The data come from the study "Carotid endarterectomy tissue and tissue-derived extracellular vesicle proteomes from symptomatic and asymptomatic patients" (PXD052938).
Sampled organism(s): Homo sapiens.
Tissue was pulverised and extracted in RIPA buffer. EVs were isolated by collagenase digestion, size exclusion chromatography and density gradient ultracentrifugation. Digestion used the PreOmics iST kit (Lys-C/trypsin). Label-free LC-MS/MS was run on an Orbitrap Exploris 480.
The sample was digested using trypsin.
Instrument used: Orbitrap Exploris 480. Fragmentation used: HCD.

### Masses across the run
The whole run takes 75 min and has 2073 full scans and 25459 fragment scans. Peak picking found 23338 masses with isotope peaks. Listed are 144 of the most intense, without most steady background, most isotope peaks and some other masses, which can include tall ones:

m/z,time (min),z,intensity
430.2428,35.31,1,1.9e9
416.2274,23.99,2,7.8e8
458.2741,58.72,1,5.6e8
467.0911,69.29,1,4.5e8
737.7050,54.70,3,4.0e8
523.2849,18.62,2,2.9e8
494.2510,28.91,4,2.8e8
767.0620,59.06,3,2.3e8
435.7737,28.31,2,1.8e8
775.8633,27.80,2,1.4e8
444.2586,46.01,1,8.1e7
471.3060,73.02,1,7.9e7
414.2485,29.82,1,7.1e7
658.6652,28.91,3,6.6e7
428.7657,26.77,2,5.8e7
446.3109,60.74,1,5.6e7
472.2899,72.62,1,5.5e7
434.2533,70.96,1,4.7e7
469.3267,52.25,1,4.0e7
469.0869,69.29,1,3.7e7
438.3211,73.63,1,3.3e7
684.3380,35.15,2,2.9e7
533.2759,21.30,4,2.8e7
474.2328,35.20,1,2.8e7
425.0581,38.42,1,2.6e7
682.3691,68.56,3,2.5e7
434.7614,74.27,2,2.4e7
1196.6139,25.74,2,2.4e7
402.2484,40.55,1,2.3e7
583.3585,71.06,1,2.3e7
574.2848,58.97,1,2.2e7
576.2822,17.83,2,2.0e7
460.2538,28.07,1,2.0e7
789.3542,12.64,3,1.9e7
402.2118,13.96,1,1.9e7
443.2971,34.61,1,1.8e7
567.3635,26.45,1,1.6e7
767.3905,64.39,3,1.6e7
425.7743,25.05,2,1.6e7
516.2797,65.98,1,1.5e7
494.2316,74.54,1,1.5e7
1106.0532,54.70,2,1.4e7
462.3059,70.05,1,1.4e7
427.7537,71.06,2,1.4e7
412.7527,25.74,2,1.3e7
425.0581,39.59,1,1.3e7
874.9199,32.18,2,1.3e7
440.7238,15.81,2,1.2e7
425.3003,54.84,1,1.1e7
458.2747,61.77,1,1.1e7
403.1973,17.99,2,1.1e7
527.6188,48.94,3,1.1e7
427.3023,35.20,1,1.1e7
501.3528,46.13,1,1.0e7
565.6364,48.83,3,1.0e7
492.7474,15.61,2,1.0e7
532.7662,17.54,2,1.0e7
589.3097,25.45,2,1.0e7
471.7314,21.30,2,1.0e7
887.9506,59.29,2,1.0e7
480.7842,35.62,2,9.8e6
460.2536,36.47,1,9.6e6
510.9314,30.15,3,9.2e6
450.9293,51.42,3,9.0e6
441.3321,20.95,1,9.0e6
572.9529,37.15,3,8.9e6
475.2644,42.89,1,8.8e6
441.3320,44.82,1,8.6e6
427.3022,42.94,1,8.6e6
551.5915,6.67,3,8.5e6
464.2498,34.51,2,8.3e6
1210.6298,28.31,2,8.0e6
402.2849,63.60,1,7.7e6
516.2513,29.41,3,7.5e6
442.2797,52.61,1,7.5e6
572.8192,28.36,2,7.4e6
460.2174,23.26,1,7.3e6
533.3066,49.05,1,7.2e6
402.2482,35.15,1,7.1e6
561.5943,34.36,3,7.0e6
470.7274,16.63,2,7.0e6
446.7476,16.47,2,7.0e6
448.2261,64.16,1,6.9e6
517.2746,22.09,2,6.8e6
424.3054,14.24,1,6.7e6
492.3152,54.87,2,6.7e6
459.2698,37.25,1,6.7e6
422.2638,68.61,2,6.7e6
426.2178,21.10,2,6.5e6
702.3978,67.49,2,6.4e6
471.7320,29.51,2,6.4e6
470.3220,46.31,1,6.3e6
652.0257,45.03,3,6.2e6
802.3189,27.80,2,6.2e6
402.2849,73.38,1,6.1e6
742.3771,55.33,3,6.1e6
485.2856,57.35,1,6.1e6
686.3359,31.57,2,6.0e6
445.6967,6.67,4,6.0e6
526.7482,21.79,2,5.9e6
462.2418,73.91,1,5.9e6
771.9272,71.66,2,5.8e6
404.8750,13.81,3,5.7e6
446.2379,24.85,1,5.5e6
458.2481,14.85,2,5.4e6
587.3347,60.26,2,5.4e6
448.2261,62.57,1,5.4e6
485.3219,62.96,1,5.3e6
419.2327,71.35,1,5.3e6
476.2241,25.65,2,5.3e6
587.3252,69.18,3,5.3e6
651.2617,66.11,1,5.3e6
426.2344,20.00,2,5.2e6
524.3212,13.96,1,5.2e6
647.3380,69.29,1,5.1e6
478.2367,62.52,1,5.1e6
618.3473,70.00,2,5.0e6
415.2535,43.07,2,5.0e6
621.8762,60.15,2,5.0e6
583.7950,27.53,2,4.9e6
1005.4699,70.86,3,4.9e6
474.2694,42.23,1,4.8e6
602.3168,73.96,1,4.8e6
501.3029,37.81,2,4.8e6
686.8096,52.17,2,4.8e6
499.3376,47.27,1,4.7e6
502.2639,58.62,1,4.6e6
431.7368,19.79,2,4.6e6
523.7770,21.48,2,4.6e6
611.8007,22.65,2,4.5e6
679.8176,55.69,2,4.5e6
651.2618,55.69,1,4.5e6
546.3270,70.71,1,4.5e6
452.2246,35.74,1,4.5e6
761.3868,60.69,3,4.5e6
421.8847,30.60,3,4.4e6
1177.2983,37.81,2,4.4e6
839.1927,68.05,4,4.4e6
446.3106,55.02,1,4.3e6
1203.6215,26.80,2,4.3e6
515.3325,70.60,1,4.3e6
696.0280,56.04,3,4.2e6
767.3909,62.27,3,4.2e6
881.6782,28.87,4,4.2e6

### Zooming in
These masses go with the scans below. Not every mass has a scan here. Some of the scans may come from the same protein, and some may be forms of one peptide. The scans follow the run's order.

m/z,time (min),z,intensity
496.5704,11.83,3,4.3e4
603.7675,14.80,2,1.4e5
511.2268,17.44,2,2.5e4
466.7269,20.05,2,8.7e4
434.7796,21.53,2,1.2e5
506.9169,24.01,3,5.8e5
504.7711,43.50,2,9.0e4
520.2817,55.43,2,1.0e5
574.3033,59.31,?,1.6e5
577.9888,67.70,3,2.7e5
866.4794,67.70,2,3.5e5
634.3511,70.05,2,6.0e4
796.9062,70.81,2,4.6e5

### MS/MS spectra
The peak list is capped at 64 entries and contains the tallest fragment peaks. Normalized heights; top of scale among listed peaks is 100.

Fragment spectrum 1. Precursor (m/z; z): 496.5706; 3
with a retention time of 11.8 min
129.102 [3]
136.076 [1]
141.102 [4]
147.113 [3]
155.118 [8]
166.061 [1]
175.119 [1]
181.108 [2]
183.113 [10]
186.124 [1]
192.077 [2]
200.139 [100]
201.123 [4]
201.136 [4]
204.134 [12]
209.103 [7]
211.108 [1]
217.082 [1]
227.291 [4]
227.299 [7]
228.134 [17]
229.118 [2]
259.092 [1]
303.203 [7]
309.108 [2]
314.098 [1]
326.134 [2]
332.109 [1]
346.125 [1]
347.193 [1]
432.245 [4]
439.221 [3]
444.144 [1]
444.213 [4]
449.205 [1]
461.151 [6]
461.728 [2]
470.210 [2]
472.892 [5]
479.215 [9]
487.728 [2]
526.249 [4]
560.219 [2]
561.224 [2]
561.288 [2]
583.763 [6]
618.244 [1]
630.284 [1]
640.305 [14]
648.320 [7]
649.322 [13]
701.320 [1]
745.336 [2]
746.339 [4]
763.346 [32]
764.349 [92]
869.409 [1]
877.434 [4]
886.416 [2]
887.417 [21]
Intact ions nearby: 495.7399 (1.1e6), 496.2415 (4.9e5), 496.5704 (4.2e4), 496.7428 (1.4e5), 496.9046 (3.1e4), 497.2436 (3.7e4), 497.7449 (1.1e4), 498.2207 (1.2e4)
Ranked matches:
1. AHLDEGGDRFTNR (90%)
Source protein: Integrin alpha-11 (ITGA11, Q9UKX5)
Peak identities:
175.119: y(1)+
347.193: y(5)++
461.728: y(8)++
526.249: y(9)++
583.763: y(10)++
640.305: y(11)++
472.892: y(12)+++
209.103: b(2)+
181.108: a(2)+
Probably co-isolated: NIDSEEVGK [z=2] - y(1)+ 147.113, y(2)+ 204.134, b(2)+ 228.134, y(3)+ 303.203, y(4)+ 432.245, y(5)+ 561.288, y(6)+ 648.320, y(7)+ 763.346

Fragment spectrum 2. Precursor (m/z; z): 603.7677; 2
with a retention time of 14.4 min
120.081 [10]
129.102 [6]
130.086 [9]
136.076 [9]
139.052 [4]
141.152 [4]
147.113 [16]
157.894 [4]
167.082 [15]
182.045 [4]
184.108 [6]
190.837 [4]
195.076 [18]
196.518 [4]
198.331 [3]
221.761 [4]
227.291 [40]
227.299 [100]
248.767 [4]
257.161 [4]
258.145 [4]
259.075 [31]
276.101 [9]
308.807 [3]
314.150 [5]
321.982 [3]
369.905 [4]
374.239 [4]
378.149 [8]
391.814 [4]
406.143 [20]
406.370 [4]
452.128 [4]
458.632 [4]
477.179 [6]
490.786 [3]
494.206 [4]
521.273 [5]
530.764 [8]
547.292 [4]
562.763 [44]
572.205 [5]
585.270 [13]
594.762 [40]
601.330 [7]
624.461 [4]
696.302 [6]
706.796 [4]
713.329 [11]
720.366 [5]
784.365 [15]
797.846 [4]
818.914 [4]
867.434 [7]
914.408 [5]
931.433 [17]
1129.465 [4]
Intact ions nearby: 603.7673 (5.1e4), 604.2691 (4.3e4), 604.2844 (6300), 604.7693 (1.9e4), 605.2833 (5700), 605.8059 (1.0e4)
Ranked matches:
1. QM[Oxidation]FAQM[Oxidation]YQK (99%)
Source protein: Annexin A7 (ANXA7, P20073)
Peak identities:
147.113: y(1)+
585.270: y(4)+
713.329: y(5)+
784.365: y(6)+
931.433: y(7)+
276.101: b(2)+
494.206: b(4)+
129.102: y(1)-H2O+
130.086: y(1)-NH3+
257.161: y(2)-H2O+
258.145: y(2)-NH3+
521.273: y(4)-CH4SO+
696.302: y(5)-NH3+
720.366: y(6)-CH4SO+
867.434: y(7)-CH4SO+
914.408: y(7)-NH3+
259.075: b(2)-NH3+
406.143: b(3)-NH3+
477.179: b(4)-NH3+
594.762: p-H2O++
120.081: F immonium
136.076: Y immonium

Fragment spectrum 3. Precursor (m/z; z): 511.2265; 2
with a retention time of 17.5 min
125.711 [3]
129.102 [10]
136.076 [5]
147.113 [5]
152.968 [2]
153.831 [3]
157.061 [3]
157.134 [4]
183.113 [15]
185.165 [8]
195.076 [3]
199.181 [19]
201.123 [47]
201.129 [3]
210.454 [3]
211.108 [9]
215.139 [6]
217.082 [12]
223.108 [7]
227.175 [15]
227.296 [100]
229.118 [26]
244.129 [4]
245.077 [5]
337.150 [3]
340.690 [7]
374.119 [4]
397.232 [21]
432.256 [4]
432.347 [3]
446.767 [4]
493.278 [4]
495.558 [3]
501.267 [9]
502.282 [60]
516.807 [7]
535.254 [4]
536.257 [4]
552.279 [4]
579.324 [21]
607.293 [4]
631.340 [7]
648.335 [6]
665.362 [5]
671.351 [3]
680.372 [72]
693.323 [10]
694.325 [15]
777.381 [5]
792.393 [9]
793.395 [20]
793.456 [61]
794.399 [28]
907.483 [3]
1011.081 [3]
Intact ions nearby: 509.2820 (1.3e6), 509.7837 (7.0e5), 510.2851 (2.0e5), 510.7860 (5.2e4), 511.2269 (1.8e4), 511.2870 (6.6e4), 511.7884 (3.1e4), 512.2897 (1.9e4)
Ranked matches:
1. DEEFPEQK (60%)
2. something unlisted (40%)
Source protein: Vinculin (VCL, P18206), if the peptide is right
Peak identities:
147.113: y(1)+
501.267: y(4)+
648.335: y(5)+
777.381: y(6)+
245.077: b(2)+
374.119: b(3)+
129.102: y(1)-H2O+
217.082: a(2)+

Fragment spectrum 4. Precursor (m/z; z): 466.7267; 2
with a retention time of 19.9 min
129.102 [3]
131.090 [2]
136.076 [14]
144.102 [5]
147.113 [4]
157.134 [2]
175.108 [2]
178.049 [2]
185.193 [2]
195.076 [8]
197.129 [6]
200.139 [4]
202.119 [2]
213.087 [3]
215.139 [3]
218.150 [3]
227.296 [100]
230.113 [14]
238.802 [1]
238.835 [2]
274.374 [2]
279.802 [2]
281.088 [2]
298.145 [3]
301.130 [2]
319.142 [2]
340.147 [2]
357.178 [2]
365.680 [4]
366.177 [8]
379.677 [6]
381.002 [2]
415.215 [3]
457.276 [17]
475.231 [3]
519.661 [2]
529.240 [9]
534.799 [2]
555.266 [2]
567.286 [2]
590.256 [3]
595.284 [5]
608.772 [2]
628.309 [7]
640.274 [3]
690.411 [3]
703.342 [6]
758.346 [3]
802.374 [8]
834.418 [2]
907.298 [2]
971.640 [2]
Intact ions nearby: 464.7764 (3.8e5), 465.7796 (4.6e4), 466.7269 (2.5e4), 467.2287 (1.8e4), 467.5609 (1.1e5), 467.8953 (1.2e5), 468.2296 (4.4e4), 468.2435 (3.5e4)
Ranked matches:
1. TQIDHYVG (98%)
Source protein: Reticulon-3 (RTN3, O95197)
Peak identities:
175.108: y(2)+
475.231: y(4)+
590.256: y(5)+
703.342: y(6)+
230.113: b(2)+
595.284: b(5)+
298.145: b(5)++
758.346: b(6)+
379.677: b(6)++
213.087: b(2)-NH3+
202.119: a(2)+
567.286: a(5)+
357.178: QID internal
366.177: IDH internal
529.240: IDHY internal
136.076: Y immonium

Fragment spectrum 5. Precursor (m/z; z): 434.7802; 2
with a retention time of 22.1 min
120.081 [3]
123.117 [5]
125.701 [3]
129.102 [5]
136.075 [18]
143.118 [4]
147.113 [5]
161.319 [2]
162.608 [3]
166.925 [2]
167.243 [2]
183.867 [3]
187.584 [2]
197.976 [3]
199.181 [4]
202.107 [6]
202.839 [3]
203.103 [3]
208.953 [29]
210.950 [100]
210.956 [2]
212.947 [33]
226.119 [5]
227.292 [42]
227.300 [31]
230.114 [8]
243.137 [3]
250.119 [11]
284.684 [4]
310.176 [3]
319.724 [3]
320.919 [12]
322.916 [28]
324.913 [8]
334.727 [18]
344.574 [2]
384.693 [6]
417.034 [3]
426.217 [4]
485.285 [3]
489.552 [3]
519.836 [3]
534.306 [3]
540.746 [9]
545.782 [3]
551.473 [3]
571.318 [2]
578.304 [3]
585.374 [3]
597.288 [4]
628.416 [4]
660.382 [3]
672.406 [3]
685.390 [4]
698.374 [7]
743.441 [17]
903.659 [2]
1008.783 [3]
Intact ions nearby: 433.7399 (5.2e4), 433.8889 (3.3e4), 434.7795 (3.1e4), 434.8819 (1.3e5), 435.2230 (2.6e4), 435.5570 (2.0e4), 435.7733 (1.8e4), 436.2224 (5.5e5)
Ranked matches: unidentified

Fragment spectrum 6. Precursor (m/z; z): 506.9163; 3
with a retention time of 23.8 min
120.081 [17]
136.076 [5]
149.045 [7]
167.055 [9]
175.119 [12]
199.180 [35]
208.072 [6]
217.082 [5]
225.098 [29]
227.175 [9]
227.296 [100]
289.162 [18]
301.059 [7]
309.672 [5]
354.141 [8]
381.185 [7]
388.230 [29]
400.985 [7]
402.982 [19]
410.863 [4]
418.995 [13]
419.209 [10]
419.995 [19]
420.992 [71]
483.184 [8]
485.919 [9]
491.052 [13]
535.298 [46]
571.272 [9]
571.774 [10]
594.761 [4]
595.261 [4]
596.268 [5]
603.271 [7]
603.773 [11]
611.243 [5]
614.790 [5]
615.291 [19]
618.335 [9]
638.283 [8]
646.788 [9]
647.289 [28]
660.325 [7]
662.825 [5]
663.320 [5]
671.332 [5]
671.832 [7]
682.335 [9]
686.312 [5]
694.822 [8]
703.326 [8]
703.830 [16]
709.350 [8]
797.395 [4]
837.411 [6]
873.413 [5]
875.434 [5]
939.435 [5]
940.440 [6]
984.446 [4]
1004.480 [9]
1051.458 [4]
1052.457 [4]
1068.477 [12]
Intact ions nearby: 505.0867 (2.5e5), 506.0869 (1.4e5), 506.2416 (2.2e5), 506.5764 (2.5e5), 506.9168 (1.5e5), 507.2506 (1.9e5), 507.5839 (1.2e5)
Ranked matches:
1. ILSHEEQM[Oxidation]FVNR (99%)
Source protein: Versican core protein (VCAN, P13611)
Peak identities:
175.119: y(1)+
289.162: y(2)+
388.230: y(3)+
535.298: y(4)+
682.335: y(5)+
939.435: y(7)+
1068.477: y(8)+
603.271: y(9)++
646.788: y(10)++
703.326: y(11)++
227.175: b(2)+
709.350: b(6)+
837.411: b(7)+
419.209: b(7)++
984.446: b(8)+
618.335: y(5)-CH4SO+
875.434: y(7)-CH4SO+
1004.480: y(8)-CH4SO+
1051.458: y(8)-NH3+
571.272: y(9)-CH4SO++
594.761: y(9)-NH3++
614.790: y(10)-CH4SO++
671.332: y(11)-CH4SO++
694.822: y(11)-NH3++
199.180: a(2)+
354.141: SHE internal
483.184: SHEE internal
120.081: F immonium
571.774: y(9)-CH4SO++ isotope
595.261: y(9)-NH3++ isotope
603.773: y(9)++ isotope
671.832: y(11)-CH4SO++ isotope
1052.457: y(8)-NH3+ isotope

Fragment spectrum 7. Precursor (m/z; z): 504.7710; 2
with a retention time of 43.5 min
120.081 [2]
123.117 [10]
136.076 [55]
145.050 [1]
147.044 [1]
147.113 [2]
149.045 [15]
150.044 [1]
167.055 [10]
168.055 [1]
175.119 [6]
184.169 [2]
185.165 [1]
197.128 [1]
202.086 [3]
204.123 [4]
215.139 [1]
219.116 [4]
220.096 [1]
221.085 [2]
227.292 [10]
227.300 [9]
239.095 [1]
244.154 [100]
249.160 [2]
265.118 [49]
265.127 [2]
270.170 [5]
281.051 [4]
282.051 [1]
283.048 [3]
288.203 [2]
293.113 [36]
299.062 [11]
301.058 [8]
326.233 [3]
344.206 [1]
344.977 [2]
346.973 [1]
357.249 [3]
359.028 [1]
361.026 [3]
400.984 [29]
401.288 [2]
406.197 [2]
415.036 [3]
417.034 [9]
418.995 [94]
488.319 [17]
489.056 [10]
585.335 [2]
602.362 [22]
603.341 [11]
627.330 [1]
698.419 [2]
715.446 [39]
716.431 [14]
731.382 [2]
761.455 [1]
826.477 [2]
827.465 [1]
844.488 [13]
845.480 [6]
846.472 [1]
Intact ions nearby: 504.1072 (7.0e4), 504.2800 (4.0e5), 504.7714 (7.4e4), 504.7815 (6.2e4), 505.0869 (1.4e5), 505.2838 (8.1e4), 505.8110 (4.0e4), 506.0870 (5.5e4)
Ranked matches:
1. YEIN[Deamidated]SLIR (70%)
2. YEINSLIR via the M+1 peak (25%)
Deamidation and a 13C precursor both add about 1 Da.
Source protein: Versican core protein (VCAN, P13611)
Peak identities for the first candidate:
175.119: y(1)+
288.203: y(2)+
401.288: y(3)+
488.319: y(4)+
603.341: y(5)+
716.431: y(6)+
845.480: y(7)+
293.113: b(2)+
406.197: b(3)+
585.335: y(5)-H2O+
698.419: y(6)-H2O+
827.465: y(7)-H2O+
265.118: a(2)+
136.076: Y immonium

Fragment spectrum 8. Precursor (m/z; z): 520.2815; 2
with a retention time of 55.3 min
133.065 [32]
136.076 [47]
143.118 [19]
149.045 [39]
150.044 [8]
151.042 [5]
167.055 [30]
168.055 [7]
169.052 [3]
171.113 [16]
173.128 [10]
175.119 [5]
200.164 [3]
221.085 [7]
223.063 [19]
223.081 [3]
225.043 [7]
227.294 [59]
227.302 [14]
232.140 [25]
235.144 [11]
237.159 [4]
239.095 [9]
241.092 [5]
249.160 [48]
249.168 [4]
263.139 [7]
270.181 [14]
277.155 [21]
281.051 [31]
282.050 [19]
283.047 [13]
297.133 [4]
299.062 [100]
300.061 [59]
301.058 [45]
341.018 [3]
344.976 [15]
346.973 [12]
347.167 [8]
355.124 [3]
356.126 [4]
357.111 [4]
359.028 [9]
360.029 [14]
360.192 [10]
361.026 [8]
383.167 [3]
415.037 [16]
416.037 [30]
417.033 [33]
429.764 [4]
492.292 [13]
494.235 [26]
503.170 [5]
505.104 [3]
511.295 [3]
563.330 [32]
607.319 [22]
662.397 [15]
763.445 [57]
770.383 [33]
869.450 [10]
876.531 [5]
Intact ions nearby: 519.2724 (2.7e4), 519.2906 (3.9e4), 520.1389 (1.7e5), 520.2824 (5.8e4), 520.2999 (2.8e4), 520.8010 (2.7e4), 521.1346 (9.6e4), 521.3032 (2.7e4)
Ranked matches:
1. GIVYIFN[Deamidated]GR (99%)
Source protein: Integrin alpha-V (ITGAV, P06756)
Peak identities:
175.119: y(1)+
232.140: y(2)+
347.167: y(3)+
494.235: y(4)+
607.319: y(5)+
770.383: y(6)+
869.450: y(7)+
171.113: b(2)+
270.181: b(3)+
143.118: a(2)+
136.076: Y immonium

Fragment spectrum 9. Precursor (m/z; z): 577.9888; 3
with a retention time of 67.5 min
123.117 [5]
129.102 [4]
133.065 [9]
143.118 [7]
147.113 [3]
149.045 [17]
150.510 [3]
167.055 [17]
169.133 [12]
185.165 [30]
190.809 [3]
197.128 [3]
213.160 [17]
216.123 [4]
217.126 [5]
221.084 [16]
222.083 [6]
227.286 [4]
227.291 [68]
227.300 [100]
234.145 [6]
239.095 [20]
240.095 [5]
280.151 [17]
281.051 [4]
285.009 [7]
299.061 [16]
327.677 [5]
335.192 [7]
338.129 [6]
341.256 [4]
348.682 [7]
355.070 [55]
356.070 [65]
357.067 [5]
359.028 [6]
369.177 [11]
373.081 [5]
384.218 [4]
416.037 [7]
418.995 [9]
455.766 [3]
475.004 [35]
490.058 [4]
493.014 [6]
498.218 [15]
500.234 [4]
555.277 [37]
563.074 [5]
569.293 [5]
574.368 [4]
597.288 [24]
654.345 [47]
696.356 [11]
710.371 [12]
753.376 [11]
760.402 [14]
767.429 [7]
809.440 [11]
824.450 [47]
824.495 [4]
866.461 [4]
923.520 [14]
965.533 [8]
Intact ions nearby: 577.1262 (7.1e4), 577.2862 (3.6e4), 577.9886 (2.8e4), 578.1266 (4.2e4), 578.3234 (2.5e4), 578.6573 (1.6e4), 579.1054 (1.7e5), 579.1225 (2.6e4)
Ranked matches:
1. VLPVGDEVVGIVGYTSK (99%)
Source protein: 5'-nucleotidase (NT5E, P21589)
Peak identities:
147.113: y(1)+
234.145: y(2)+
335.192: y(3)+
555.277: y(5)+
654.345: y(6)+
327.677: y(6)++
767.429: y(7)+
384.218: y(7)++
824.450: y(8)+
923.520: y(9)+
760.402: y(15)++
213.160: b(2)+
710.371: b(7)+
809.440: b(8)+
965.533: b(10)+
129.102: y(1)-H2O+
185.165: a(2)+
369.177: PVGD internal
498.218: PVGDE internal
597.288: PVGDEV internal

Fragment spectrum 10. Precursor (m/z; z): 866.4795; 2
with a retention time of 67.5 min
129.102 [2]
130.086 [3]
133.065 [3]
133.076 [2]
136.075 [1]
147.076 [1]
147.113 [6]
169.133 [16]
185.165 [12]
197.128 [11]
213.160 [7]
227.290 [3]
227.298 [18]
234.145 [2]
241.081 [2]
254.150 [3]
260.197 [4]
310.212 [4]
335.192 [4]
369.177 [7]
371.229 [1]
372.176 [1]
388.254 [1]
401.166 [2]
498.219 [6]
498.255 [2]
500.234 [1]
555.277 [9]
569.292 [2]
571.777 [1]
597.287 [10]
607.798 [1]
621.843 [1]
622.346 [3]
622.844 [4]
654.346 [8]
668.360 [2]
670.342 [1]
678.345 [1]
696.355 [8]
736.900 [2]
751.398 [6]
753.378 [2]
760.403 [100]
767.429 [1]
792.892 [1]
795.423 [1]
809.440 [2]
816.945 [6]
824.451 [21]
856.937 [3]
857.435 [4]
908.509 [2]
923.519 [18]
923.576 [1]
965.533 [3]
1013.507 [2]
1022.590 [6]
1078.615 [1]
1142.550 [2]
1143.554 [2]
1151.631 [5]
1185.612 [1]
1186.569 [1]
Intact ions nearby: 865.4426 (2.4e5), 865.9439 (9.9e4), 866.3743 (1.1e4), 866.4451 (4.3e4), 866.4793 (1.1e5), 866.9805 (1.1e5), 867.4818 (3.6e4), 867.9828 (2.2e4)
The same neutral mass as scan 9, in a different charge state and at about the same time. The peaks in common include that scan's y(2)+, y(3)+, y(5)+, y(6)+, y(7)+, y(8)+, y(9)+ and y(15)++.
Ranked matches:
1. VLPVGDEVVGIVGYTSK (99%)
Source protein: 5'-nucleotidase (NT5E, P21589)
Peak identities:
147.113: y(1)+
234.145: y(2)+
335.192: y(3)+
498.255: y(4)+
555.277: y(5)+
654.346: y(6)+
767.429: y(7)+
824.451: y(8)+
923.519: y(9)+
1022.590: y(10)+
1151.631: y(11)+
760.403: y(15)++
816.945: y(16)++
213.160: b(2)+
310.212: b(3)+
809.440: b(8)+
908.509: b(9)+
965.533: b(10)+
1078.615: b(11)+
129.102: y(1)-H2O+
130.086: y(1)-NH3+
751.398: y(15)-H2O++
185.165: a(2)+
169.133: PV-CO internal
197.128: PV internal
254.150: PVG internal
369.177: PVGD internal
401.166: VGDE internal
498.219: PVGDE internal
597.287: PVGDEV internal
136.075: Y immonium

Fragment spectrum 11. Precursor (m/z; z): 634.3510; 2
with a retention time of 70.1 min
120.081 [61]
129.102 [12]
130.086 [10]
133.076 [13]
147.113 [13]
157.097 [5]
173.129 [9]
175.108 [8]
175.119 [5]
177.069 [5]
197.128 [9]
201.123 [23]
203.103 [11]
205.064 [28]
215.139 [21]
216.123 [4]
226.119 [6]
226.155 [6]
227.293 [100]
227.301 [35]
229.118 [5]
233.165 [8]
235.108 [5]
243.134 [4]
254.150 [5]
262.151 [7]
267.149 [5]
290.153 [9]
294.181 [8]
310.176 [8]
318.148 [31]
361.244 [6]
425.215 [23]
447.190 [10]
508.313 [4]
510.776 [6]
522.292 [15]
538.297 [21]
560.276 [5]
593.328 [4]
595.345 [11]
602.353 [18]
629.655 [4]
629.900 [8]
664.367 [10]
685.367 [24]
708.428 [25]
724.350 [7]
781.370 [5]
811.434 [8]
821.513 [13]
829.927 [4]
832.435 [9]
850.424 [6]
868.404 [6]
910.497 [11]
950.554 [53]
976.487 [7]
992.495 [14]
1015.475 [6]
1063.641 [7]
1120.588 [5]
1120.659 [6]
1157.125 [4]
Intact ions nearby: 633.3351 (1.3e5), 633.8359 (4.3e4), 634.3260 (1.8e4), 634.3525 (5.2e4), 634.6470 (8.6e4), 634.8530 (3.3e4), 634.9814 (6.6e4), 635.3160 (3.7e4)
Ranked matches:
1. M[Oxidation]GIEILSFTIK (99%)
Source protein: Flotillin-2 (FLOT2, Q14254)
Peak identities:
147.113: y(1)+
361.244: y(3)+
508.313: y(4)+
595.345: y(5)+
708.428: y(6)+
821.513: y(7)+
950.554: y(8)+
1063.641: y(9)+
1120.659: y(10)+
205.064: b(2)+
318.148: b(3)+
447.190: b(4)+
560.276: b(5)+
129.102: y(1)-H2O+
130.086: y(1)-NH3+
254.150: b(3)-CH4SO+
177.069: a(2)+
290.153: a(3)+
602.353: p-CH4SO++
120.081: F immonium
Probably co-isolated: TTPPVLDSDGSFFLYSR [z=3] - y(1)+ 175.119, b(2)+ 203.103, y(2)+ 262.151, y(3)+ 425.215, y(4)+ 538.297, y(5)+ 685.367, y(6)+ 832.435, y(8)+ 976.487

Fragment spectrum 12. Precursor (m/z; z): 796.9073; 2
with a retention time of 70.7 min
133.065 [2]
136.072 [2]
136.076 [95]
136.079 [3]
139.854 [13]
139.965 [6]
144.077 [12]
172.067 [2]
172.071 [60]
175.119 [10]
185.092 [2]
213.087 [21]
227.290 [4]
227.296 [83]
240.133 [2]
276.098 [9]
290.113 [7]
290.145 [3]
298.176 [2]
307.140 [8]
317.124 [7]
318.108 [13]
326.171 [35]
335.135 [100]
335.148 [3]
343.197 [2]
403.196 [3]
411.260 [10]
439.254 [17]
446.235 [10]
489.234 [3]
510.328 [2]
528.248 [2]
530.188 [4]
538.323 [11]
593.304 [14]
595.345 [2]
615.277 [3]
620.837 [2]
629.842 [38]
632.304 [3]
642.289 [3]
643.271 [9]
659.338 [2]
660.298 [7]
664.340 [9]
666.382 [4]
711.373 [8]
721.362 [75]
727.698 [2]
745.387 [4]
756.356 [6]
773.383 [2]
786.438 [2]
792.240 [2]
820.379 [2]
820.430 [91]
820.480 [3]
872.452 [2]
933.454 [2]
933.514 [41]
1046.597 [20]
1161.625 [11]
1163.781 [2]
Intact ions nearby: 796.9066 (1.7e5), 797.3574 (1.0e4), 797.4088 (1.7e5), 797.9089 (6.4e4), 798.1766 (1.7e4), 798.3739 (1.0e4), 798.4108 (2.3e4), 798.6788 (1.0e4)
Ranked matches:
1. NGYPDLIVGAFGVDR (99%)
Source protein: Integrin alpha-V (ITGAV, P06756)
Peak identities:
175.119: y(1)+
290.145: y(2)+
446.235: y(4)+
593.304: y(5)+
664.340: y(6)+
721.362: y(7)+
820.430: y(8)+
933.514: y(9)+
1046.597: y(10)+
1161.625: y(11)+
629.842: y(12)++
711.373: y(13)++
172.071: b(2)+
335.135: b(3)+
660.298: b(6)+
773.383: b(7)+
872.452: b(8)+
620.837: y(12)-H2O++
317.124: b(3)-H2O+
318.108: b(3)-NH3+
530.188: b(5)-NH3+
642.289: b(6)-H2O+
643.271: b(6)-NH3+
756.356: b(7)-NH3+
144.077: a(2)+
307.140: a(3)+
632.304: a(6)+
745.387: a(7)+
185.092: PD-CO internal
213.087: PD internal
326.171: PDL internal
439.254: PDLI internal
489.234: YPDL internal
538.323: PDLIV internal
595.345: PDLIVG internal
136.076: Y immonium

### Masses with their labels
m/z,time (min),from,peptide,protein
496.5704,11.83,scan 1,AHLDEGGDRFTNR,ITGA11
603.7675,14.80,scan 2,QM[Oxidation]FAQM[Oxidation]YQK,ANXA7
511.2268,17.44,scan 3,DEEFPEQK (uncertain),"VCL, if the peptide is right"
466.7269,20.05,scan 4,TQIDHYVG,RTN3
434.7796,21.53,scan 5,no label,-
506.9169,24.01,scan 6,ILSHEEQM[Oxidation]FVNR,VCAN
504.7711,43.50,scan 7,YEIN[Deamidated]SLIR (uncertain),VCAN
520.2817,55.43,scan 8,GIVYIFN[Deamidated]GR,ITGAV
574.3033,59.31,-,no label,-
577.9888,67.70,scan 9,VLPVGDEVVGIVGYTSK,NT5E
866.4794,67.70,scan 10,VLPVGDEVVGIVGYTSK,NT5E
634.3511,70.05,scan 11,M[Oxidation]GIEILSFTIK,FLOT2
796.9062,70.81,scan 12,NGYPDLIVGAFGVDR,ITGAV

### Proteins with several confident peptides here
- Scans 6 and 7: 2 peptides of Versican core protein (VCAN, P13611). These scans cover residues 3207-3218 and 3315-3322 of its 3396 residues.
- Scans 8 and 12: 2 peptides of Integrin alpha-V (ITGAV, P06756). These scans cover residues 401-409 and 447-461 of its 1048 residues.